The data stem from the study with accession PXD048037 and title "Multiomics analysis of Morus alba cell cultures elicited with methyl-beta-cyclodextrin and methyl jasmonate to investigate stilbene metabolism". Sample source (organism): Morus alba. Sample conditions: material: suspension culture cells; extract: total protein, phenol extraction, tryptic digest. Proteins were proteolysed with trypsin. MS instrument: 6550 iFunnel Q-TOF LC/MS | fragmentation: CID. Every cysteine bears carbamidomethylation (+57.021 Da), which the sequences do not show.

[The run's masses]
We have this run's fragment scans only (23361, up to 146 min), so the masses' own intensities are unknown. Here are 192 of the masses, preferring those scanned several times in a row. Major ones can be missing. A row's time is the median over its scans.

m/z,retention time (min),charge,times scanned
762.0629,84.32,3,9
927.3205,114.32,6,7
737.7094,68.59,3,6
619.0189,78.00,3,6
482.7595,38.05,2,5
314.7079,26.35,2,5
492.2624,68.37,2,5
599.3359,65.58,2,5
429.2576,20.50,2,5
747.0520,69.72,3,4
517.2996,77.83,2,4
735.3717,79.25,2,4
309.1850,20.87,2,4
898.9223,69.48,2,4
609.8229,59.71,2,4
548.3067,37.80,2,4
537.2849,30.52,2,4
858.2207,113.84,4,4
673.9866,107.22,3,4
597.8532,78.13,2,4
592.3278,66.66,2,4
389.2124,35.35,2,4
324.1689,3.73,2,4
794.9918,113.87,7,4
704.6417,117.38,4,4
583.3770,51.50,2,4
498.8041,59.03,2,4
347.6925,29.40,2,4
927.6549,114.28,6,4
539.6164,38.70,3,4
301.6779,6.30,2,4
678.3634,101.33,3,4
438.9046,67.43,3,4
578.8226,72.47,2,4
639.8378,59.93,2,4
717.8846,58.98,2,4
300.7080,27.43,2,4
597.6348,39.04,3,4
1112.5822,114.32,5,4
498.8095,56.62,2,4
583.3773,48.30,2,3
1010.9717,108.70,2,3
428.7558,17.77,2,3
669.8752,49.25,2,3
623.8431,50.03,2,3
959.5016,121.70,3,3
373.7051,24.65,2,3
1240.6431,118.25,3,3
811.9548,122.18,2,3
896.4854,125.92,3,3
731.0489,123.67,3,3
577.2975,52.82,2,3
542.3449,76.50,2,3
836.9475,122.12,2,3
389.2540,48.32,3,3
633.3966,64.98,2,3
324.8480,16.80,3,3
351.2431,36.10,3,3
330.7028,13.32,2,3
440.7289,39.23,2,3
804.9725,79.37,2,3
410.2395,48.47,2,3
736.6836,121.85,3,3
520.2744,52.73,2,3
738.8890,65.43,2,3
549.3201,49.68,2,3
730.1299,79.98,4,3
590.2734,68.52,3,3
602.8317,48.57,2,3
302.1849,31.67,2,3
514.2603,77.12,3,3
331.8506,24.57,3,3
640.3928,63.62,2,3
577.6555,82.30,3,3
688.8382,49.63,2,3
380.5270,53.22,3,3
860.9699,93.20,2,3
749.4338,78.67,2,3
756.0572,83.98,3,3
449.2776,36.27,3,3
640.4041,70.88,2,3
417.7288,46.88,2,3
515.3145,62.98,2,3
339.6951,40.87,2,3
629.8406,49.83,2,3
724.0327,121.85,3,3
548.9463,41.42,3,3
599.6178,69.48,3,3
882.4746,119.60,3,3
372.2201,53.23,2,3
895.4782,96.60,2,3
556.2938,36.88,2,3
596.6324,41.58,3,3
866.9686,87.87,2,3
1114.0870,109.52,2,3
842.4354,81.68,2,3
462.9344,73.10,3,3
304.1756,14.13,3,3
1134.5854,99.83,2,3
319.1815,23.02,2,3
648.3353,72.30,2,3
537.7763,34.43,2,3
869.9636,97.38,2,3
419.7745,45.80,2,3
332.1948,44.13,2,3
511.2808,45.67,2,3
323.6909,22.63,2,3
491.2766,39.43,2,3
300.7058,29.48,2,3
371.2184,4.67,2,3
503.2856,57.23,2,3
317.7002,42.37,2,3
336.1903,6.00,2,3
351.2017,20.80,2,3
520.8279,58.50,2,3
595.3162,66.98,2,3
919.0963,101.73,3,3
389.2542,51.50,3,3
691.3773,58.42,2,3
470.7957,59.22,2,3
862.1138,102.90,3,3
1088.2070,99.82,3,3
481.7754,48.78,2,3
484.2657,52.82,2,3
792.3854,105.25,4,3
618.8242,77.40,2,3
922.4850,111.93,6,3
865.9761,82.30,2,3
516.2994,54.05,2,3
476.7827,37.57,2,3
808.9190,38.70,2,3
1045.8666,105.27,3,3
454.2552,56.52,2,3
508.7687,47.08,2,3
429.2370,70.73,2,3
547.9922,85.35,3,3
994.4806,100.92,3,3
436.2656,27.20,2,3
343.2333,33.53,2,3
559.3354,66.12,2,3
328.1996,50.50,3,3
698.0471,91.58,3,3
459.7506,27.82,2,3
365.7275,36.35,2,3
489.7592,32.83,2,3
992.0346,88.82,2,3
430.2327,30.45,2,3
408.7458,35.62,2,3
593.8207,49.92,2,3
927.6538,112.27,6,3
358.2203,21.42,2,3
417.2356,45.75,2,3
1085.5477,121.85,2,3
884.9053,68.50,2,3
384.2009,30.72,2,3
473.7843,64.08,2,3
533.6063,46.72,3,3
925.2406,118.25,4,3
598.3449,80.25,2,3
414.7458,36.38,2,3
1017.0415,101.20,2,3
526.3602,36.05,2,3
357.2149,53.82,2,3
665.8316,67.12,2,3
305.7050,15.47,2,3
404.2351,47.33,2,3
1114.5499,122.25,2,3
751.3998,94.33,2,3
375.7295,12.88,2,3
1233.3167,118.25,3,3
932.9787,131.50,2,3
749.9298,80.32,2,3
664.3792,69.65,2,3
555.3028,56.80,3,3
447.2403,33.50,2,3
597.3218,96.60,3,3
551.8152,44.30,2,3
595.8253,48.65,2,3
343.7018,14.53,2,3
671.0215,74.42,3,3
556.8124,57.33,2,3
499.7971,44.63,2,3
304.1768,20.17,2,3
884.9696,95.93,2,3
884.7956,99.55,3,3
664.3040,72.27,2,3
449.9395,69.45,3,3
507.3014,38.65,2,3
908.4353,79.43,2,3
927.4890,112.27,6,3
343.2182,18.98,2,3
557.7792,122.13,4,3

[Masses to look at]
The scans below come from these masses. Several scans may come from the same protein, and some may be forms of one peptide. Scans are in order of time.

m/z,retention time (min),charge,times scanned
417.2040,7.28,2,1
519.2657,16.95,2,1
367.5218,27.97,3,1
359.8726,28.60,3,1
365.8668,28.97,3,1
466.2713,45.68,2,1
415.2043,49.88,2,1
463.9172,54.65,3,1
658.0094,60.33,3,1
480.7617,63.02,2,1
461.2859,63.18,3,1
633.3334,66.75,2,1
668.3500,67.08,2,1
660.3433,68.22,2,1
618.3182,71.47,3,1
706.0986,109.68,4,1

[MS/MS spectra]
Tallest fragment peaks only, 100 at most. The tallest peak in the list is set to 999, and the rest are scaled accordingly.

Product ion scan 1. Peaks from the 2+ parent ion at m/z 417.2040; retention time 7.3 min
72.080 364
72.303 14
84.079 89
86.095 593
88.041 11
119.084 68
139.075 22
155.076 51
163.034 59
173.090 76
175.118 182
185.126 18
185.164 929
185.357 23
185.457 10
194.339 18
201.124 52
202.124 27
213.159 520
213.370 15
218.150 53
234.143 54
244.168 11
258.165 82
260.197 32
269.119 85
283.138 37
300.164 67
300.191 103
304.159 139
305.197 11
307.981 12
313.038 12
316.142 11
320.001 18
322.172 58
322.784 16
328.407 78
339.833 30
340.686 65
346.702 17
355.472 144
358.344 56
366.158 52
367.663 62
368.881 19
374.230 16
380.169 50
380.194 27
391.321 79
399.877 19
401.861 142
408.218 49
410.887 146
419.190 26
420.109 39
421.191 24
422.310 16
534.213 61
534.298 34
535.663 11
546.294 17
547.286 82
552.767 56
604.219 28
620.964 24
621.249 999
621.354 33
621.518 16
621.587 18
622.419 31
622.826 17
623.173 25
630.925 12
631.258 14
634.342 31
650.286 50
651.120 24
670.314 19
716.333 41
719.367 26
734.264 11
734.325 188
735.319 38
Identified fragments:
  72.080 imm(V)
  86.095 imm(L/I)
  175.118 y1
  185.164 a2
  201.124 internal IS
  213.159 b2
  300.191 b3
  304.159 y2
  367.663 y6++
  419.190 y3
  534.213 y4
  604.219 y5-NH3
  621.249 y5
  734.325 y6
Candidates:
* VISDDER (99%)

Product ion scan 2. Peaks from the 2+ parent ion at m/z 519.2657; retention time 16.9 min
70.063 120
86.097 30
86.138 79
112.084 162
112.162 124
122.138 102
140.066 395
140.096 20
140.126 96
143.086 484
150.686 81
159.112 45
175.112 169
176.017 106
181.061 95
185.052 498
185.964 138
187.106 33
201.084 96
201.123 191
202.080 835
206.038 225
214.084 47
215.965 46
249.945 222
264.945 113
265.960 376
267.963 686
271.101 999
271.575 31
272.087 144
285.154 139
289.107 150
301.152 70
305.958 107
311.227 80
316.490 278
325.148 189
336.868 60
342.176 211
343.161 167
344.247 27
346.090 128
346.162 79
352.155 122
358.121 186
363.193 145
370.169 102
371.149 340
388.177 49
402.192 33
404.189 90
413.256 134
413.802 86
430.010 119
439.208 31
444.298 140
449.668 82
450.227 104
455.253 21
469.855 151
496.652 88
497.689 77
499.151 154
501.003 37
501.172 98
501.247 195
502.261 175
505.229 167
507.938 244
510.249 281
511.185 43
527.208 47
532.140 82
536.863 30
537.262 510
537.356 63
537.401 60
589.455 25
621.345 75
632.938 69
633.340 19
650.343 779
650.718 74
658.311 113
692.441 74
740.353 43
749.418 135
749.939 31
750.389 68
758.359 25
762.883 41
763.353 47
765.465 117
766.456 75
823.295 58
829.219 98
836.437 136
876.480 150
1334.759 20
Identified fragments:
  86.097 imm(L/I)
  185.052 b2-NH3
  202.080 b2
  271.101 b3-H2O
  272.087 b3-NH3
  289.107 b3
  363.193 y3
  370.169 b4-H2O
  371.149 b4-NH3
  388.177 b4
  450.227 y4
  510.249 parent-H2O++
  537.262 y5
  650.343 y6
  658.311 b7-NH3
  749.418 y7
  758.359 b8-H2O
  836.437 y8
Candidates:
* SNSVLSSTSR (99%)

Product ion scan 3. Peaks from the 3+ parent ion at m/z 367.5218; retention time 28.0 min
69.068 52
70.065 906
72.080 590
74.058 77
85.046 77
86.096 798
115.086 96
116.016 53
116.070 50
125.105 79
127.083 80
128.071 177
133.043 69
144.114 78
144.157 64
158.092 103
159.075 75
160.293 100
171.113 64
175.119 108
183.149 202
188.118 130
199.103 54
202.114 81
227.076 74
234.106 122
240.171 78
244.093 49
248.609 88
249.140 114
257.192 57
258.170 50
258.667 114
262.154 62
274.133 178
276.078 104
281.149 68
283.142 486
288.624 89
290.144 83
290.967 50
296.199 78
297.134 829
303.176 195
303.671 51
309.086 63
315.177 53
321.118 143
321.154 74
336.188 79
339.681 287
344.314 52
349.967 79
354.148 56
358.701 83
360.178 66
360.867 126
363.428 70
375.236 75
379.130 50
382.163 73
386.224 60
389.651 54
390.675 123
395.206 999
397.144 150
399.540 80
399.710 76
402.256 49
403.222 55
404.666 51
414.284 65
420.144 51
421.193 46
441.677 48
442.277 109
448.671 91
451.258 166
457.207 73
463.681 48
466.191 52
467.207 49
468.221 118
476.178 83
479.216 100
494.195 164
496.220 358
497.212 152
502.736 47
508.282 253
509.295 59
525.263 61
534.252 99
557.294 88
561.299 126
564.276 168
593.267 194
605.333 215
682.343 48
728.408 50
Identified fragments:
  70.065 imm(P)
  72.080 imm(V)
  86.096 imm(L/I)
  158.092 y1-NH3
  171.113 internal IG
  175.119 y1
  248.609 b5++
  297.134 b6++
  303.176 y5++
  321.154 y2-NH3
  379.130 b4-H2O
  395.206 y3
  397.144 b4
  468.221 a5
  496.220 b5
  508.282 y4
  593.267 b6
  605.333 y5
Candidates:
* SDHGVPIGYR (95%)

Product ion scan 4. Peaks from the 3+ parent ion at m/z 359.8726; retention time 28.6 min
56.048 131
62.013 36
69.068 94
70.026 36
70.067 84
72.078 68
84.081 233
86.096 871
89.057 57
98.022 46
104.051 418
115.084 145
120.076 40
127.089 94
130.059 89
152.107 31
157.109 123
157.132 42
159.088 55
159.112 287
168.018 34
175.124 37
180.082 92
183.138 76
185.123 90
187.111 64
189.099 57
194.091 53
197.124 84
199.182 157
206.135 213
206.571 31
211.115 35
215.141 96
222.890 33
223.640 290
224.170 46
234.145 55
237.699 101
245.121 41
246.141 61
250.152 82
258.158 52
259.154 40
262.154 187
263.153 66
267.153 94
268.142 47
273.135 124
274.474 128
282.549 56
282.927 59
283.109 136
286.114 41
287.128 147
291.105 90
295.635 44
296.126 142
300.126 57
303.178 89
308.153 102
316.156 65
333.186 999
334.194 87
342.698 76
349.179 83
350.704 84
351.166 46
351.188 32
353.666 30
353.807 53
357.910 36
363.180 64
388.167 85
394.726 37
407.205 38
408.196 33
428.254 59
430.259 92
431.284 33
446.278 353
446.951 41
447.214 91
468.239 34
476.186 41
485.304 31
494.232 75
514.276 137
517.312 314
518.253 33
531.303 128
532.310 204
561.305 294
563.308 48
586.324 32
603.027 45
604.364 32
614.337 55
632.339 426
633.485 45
Identified fragments:
  84.081 imm(K-NH3)
  86.096 imm(L/I)
  104.051 imm(M)
  157.109 y1-H2O
  223.640 y4++
  245.121 y2-NH3
  250.152 y5-H2O++
  259.154 y5++
  262.154 y2
  316.156 y3-NH3
  333.186 y3
  428.254 y4-H2O
  430.259 b4
  446.278 y4
  517.312 y5
  561.305 b5
  614.337 b6-H2O
  632.339 b6
Candidates:
* KITSMAIASR (80%)

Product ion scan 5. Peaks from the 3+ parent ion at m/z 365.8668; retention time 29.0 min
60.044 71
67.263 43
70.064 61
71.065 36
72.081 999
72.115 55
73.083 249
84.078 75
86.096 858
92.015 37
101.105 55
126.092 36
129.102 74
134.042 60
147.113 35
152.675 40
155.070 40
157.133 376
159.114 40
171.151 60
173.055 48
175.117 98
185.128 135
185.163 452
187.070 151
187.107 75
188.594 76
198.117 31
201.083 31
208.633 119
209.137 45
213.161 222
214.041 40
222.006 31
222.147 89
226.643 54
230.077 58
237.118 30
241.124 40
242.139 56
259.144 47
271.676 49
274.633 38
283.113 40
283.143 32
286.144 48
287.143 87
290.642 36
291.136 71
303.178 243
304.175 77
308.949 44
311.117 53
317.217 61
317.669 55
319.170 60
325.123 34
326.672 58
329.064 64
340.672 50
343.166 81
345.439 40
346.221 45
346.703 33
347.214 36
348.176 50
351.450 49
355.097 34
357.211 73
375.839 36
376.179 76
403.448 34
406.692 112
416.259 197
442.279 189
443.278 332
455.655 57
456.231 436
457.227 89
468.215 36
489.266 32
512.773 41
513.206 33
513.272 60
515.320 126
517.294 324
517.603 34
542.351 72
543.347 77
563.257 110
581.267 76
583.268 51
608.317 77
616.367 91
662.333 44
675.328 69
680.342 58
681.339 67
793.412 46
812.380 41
Identified fragments: none
Candidates: unidentified

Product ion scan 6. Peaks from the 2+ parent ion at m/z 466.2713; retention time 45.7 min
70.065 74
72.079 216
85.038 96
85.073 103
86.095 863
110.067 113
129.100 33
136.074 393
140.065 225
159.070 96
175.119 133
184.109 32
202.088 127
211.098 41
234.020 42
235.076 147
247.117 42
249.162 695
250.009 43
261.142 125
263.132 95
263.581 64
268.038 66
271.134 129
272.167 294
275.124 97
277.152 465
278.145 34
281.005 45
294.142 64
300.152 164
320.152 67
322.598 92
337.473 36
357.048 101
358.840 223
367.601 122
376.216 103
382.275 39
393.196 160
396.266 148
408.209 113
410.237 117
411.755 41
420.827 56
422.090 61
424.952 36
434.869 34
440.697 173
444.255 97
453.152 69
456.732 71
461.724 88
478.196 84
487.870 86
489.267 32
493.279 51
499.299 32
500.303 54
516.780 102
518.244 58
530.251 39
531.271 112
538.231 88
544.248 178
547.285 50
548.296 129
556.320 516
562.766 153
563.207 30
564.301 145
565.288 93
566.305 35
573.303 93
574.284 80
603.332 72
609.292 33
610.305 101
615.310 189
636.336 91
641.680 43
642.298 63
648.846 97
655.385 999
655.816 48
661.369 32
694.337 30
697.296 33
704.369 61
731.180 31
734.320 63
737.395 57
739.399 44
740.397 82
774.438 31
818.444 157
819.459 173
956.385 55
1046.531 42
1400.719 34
Identified fragments:
  70.065 imm(P)
  72.079 imm(V)
  86.095 imm(L/I)
  136.074 imm(Y)
  175.119 y1
  249.162 a2
  272.167 y2
  277.152 b2
  376.216 b3
  499.299 y4
  530.251 b5-NH3
  547.285 b5
  556.320 y5
  655.385 y6
  739.399 b7-H2O
  740.397 b7-NH3
  818.444 y7
Candidates:
* LYVGNIPR (99%)

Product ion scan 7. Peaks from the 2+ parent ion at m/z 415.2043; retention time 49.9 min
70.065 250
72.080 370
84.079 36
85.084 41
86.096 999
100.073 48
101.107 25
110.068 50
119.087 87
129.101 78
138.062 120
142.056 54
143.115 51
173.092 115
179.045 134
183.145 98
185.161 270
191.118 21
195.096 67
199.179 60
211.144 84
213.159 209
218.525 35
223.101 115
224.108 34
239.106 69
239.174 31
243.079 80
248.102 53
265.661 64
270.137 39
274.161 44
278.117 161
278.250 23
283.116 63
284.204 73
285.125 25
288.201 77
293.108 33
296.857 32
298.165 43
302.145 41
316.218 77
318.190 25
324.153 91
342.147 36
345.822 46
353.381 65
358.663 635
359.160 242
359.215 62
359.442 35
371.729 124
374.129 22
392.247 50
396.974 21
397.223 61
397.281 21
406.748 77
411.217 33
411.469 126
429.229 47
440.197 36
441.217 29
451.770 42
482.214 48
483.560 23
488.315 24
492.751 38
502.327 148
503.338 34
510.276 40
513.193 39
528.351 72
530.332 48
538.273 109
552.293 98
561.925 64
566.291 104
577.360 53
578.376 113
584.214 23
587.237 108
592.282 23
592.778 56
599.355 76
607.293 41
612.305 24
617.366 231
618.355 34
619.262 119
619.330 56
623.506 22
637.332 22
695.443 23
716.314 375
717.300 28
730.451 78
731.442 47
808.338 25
Identified fragments:
  70.065 imm(P)
  72.080 imm(V)
  86.096 imm(L/I)
  179.045 y1
  211.144 b2
  278.117 y2
  358.663 y6++
  397.223 b4-H2O
  538.273 internal PGFHV
  552.293 b5
  619.262 y5
  716.314 y6
Candidates:
* LPGFHVC (75%)

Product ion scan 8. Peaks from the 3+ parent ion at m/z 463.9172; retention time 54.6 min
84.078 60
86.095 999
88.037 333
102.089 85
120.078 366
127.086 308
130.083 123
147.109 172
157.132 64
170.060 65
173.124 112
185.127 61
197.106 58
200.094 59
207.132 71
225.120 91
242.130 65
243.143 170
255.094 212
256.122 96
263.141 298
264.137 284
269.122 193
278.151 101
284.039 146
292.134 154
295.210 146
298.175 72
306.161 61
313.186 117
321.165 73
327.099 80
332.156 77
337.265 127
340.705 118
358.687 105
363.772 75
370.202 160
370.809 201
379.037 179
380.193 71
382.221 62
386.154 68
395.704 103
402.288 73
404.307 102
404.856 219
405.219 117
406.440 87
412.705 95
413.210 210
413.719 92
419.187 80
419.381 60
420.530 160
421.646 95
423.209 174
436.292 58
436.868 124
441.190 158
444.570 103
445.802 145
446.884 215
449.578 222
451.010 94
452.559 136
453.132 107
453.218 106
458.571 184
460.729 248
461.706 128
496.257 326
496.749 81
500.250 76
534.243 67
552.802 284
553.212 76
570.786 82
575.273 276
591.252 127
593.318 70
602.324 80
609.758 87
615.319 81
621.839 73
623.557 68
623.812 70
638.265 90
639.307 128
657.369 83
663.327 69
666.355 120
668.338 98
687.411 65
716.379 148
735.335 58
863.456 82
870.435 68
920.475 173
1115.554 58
Identified fragments:
  86.095 imm(L/I)
  269.122 b2-NH3
  278.151 y2
  358.687 y6++
  423.209 b8-NH3++
  460.729 y8++
  496.257 y9++
  500.250 b9++
  552.802 y10++
  716.379 y6
  863.456 y7
  920.475 y8
Candidates:
* NK[+43.0058]IAGFSTHLMK (75%)
* [+43.0058]-NKIAGFSTHLMK (15%)
Same sequence; the site is what is uncertain.

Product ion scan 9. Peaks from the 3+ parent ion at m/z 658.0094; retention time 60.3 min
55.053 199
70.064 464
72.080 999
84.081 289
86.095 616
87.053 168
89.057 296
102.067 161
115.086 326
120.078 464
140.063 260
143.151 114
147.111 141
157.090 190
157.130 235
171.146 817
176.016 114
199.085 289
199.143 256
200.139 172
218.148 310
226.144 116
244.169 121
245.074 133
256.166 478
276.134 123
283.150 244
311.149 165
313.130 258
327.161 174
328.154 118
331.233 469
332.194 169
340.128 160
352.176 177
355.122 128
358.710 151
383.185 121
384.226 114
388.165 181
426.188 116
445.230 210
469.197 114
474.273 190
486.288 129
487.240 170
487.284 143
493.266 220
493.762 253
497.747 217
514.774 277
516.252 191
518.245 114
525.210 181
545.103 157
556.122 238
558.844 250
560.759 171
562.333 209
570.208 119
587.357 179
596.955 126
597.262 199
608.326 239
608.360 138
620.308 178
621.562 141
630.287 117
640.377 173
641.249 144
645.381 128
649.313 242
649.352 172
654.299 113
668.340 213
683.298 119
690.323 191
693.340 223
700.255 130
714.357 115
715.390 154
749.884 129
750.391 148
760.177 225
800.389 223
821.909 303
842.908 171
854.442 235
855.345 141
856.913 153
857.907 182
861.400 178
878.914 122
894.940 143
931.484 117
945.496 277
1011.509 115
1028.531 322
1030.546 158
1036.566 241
Identified fragments:
  70.064 imm(P)
  72.080 imm(V)
  84.081 imm(K-NH3)
  86.095 imm(L/I)
  120.078 imm(F)
  147.111 y1
  171.146 a2
  199.143 b2
  200.139 y2-H2O
  218.148 y2
  256.166 b3
  276.134 internal GAF
  331.233 y3
  474.273 b5
  514.774 y9++
  587.357 b6
  620.308 y12-NH3++
  693.340 y13++
  749.884 y14++
  750.391 y14++ iso1
  878.914 y17-NH3++
  931.484 y8
  1011.509 y9-NH3
  1028.531 y9
Candidates:
* VVGAFLEGGNPDENK[+43.0058]AIAK (90%)

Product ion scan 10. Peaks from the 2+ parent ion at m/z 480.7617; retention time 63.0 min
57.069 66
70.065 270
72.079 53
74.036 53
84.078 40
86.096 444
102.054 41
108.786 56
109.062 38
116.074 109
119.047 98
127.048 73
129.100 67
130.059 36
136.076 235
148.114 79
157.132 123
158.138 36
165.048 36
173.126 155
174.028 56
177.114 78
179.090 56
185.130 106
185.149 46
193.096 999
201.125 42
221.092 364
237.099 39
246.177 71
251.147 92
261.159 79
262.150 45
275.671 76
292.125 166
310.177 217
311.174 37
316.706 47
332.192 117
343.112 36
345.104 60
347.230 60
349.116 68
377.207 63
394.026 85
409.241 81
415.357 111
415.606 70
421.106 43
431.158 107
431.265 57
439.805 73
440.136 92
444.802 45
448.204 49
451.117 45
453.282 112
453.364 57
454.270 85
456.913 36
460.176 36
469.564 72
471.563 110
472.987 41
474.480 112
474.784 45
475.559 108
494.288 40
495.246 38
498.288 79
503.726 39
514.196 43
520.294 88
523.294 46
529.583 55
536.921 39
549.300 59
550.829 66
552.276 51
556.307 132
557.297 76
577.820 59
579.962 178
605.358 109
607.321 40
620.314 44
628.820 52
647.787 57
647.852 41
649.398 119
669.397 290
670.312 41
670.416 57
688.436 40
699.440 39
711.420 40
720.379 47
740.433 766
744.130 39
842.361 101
Identified fragments:
  72.079 imm(V)
  86.096 imm(L/I)
  129.100 y1-H2O
  136.076 imm(Y)
  193.096 a2
  221.092 b2
  292.125 b3
  310.177 y2
  409.241 y3
  431.265 internal ALFV
  552.276 b5
  556.307 y4
  669.397 y5
  740.433 y6
Candidates:
* GYALFVYK (98%)

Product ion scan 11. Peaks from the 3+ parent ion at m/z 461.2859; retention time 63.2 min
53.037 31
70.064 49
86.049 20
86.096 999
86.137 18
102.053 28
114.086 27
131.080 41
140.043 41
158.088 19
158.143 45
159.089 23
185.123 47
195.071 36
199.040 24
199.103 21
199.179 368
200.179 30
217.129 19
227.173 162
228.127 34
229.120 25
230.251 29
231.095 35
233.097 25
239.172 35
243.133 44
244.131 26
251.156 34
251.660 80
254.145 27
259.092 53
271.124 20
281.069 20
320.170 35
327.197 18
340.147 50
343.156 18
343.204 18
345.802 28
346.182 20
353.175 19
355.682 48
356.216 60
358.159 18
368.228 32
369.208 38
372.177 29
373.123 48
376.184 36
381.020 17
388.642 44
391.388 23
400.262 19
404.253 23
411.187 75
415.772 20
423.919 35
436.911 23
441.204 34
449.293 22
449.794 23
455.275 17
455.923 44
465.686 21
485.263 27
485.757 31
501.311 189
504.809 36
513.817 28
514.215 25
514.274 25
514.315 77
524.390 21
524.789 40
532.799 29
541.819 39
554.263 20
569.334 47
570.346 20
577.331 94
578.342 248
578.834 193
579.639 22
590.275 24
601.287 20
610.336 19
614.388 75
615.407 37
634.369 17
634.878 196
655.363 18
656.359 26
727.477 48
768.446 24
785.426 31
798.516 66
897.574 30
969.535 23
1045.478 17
Identified fragments:
  70.064 imm(P)
  86.096 imm(L/I)
  102.053 imm(E)
  199.179 a2
  227.173 b2
  231.095 internal EE-CO
  243.133 internal LE
  251.156 y4++
  259.092 internal EE
  340.147 internal EEV-H2O
  356.216 b3
  358.159 internal EEV
  372.177 internal LEE
  449.293 y8++
  449.794 y8++ iso1
  455.275 parent-H2O+++
  485.263 b4
  501.311 y4
  504.809 y9-H2O++
  513.817 y9++
  569.334 y10-H2O++
  578.342 y10++
  614.388 y5
  634.878 y11++
  655.363 b6
  727.477 y6
  768.446 b7
  798.516 y7
  897.574 y8
Candidates:
* ILEEVALIPTKR (99%)

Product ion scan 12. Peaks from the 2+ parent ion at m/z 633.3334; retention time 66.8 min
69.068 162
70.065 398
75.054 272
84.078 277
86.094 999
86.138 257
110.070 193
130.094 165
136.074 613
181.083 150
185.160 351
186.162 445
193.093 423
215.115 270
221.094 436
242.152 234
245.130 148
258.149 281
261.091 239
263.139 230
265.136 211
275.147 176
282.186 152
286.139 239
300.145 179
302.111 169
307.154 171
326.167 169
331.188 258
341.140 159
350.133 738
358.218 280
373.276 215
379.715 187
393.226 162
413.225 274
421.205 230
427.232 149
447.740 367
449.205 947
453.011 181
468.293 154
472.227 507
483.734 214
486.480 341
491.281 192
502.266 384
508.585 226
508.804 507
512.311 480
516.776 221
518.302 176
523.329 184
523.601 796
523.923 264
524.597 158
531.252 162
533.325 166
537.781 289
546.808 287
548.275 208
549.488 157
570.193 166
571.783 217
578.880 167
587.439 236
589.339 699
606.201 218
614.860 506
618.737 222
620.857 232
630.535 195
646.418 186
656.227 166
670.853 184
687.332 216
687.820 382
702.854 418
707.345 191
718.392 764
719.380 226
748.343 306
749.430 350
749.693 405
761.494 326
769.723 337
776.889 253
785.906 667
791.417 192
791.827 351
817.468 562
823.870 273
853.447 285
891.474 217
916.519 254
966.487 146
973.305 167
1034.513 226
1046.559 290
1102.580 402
Identified fragments:
  86.094 imm(L/I)
  136.074 imm(Y)
  221.094 b2
  286.139 internal GEV
  350.133 b3
  421.205 a4
  449.205 b4
  518.302 y4
  548.275 b5
  589.339 y5
  718.392 y6
  748.343 b7
  817.468 y7
  916.519 y8
  1102.580 y10
Candidates:
* YGEVVEAVIMR (99%)

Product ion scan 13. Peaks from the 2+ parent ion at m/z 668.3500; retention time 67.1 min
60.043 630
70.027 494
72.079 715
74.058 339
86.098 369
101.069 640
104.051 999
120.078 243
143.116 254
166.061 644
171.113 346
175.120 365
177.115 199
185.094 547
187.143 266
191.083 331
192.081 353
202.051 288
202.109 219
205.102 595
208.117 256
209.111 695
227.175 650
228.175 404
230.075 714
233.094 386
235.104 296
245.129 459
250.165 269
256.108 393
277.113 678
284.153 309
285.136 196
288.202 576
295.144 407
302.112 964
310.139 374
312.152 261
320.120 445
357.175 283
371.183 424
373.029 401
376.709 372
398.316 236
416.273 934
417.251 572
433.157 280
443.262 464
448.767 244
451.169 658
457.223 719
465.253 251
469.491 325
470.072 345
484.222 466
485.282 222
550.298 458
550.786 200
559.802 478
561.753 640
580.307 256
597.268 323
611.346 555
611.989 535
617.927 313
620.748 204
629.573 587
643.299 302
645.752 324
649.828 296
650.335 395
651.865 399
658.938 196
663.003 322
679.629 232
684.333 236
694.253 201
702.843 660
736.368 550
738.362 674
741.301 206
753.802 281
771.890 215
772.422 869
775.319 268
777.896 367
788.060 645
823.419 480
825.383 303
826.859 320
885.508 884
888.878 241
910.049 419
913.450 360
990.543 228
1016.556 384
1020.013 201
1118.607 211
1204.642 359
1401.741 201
Identified fragments:
  60.043 imm(S)
  86.098 imm(L/I)
  104.051 imm(M)
  175.120 y1
  191.083 a2
  288.202 y2
  302.112 b3-H2O
  433.157 b4-H2O
  443.262 y7++
  451.169 b4
  550.298 y9-H2O++
  550.786 y9-NH3++
  772.422 y6
  885.508 y7
  1016.556 y8
  1204.642 y10
Candidates:
* MSTMIDQLQIR (45%)

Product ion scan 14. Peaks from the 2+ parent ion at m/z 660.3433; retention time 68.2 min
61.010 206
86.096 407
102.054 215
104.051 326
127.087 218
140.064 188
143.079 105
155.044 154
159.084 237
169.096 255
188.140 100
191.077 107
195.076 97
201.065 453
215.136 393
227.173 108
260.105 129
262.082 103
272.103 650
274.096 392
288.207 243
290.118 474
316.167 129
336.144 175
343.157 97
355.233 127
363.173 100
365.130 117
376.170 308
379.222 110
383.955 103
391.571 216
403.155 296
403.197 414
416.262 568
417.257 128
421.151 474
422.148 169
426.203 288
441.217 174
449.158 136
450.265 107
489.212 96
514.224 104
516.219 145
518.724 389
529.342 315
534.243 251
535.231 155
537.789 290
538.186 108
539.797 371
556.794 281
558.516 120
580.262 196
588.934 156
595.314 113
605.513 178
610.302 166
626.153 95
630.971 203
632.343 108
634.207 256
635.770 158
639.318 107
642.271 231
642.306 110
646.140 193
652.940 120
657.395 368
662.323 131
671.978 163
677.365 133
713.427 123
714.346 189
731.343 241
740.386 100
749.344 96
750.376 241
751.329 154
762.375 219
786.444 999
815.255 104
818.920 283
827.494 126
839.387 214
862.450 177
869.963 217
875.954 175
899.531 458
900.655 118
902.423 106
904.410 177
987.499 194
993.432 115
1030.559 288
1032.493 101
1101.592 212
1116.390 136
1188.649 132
Identified fragments:
  86.096 imm(L/I)
  102.054 imm(E)
  104.051 imm(M)
  201.065 b2-H2O
  272.103 b3-H2O
  288.207 y2
  290.118 b3
  316.167 internal AMI
  355.233 internal LQI
  403.197 internal SAMI
  416.262 y3
  421.151 b4
  450.265 y7++
  529.342 y4
  534.243 b5
  657.395 y5
  786.444 y6
  899.531 y7
  904.410 b8
  1030.559 y8
  1032.493 b9
  1101.592 y9
  1188.649 y10
Candidates:
* MSAMIEQLQIR (99%)

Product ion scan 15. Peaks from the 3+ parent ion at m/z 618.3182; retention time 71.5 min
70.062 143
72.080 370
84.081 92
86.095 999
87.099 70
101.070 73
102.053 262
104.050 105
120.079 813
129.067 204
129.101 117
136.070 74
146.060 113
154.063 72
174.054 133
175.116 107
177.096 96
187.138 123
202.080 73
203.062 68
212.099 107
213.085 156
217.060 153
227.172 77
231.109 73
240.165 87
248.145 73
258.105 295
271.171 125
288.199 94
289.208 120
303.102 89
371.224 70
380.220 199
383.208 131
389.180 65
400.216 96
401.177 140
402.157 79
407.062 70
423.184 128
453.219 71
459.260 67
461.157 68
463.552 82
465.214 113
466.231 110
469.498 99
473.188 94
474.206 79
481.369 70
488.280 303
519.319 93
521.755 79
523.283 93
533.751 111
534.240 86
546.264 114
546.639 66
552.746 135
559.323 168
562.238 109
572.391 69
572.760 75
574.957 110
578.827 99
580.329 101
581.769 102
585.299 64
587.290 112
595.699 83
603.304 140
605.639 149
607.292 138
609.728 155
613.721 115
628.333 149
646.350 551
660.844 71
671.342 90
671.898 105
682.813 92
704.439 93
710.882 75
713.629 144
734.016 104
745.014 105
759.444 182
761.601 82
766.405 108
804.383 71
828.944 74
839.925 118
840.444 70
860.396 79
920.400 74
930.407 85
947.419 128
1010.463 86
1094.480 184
Identified fragments: none
Candidates: none found

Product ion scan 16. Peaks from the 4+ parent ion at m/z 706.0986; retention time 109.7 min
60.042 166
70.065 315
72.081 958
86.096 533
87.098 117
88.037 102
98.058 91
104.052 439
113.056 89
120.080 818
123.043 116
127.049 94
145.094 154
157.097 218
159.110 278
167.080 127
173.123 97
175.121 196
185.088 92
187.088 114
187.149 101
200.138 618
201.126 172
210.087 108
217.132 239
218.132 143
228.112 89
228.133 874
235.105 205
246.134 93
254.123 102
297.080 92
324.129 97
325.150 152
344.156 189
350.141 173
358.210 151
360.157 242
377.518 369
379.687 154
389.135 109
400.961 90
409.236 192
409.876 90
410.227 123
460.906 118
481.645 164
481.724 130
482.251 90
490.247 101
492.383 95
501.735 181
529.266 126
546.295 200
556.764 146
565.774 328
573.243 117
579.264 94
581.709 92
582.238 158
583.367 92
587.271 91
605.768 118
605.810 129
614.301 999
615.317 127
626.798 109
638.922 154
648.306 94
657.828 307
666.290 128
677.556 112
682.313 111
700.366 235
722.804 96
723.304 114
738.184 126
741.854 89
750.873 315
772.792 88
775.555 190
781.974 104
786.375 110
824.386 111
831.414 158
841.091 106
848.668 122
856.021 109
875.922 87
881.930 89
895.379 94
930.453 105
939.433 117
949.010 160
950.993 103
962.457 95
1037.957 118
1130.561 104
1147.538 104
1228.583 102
Identified fragments:
  70.065 imm(P)
  72.081 imm(V)
  86.096 imm(L/I)
  87.098 imm(L/I) iso1
  104.052 imm(M)
  120.080 imm(F)
  175.121 y1
  200.138 a2
  228.133 b2
  325.150 b3-H2O
  360.157 internal DPF
  377.518 y10+++
  379.687 y6++
  409.236 y3
  409.876 y11+++
  481.724 y8++
  529.266 y4-NH3
  546.295 y4
  556.764 y10-H2O++
  565.774 y10++
  587.271 b5
  614.301 y11++
  657.828 y12++
  700.366 b6
  741.854 y14-H2O++
  750.873 y14++
  831.414 b7
  881.930 y16++
  939.433 y17++
  962.457 y8
  1130.561 y10
Candidates:
* NLDPFLMLDDFSVSPPAGFPDHPHR (90%)

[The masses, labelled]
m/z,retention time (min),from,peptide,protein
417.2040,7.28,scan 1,VISDDER,PB1 domain-containing protein (W9RRN1)
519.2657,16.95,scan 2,SNSVLSSTSR,RNA-binding protein Musashi-2-like protein (W9R476)
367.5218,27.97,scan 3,SDHGVPIGYR,PB1 domain-containing protein (W9RRN1)
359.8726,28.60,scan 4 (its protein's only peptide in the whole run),KITSMAIASR (uncertain),"At4g15545-like C-terminal domain-containing protein (W9REQ7), if the peptide is right (rests on one peptide)"
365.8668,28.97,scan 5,unlabelled,-
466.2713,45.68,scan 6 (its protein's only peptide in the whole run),LYVGNIPR,Small ribosomal subunit protein cS22 (W9R726) (rests on one peptide)
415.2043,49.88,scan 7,LPGFHVC (uncertain),"monodehydroascorbate reductase (NADH) (W9QI51), if the peptide is right"
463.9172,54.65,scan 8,NK[+43.0058]IAGFSTHLMK (site uncertain),40S ribosomal protein S17-4 (W9S189)
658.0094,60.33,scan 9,VVGAFLEGGNPDENK[+43.0058]AIAK,monodehydroascorbate reductase (NADH) (W9QI51)
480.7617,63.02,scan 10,GYALFVYK,Uncharacterized RNA-binding protein (W9S9W6)
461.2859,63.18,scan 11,ILEEVALIPTKR,40S ribosomal protein S17-4 (W9S189)
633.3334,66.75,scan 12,YGEVVEAVIMR,RNA-binding protein Musashi-2-like protein (W9R476)
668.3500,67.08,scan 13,MSTMIDQLQIR (only a guess),"Mitochondrial import inner membrane translocase subunit (W9S866), if the peptide is right"
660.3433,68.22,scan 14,MSAMIEQLQIR,a variant or close relative of Mitochondrial import inner membrane translocase subunit (W9S866)
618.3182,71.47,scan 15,unlabelled,-
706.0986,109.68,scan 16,NLDPFLMLDDFSVSPPAGFPDHPHR,Pirin-like protein (W9RWF5)

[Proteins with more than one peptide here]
- Scans 1 and 3: 2 peptides of PB1 domain-containing protein (L484_017330, W9RRN1, Morus notabilis). These scans cover residues 368-384 of its 742 residues.
- Scans 2 and 12: 2 peptides of RNA-binding protein Musashi-2-like protein (L484_009513, W9R476, Morus notabilis). These scans cover residues 29-39 and 304-313 of its 487 residues.
- Scans 8 and 11: 2 peptides of 40S ribosomal protein S17-4 (L484_027227, W9S189, Morus notabilis). These scans cover residues 34-45 and 48-59 of its 174 residues.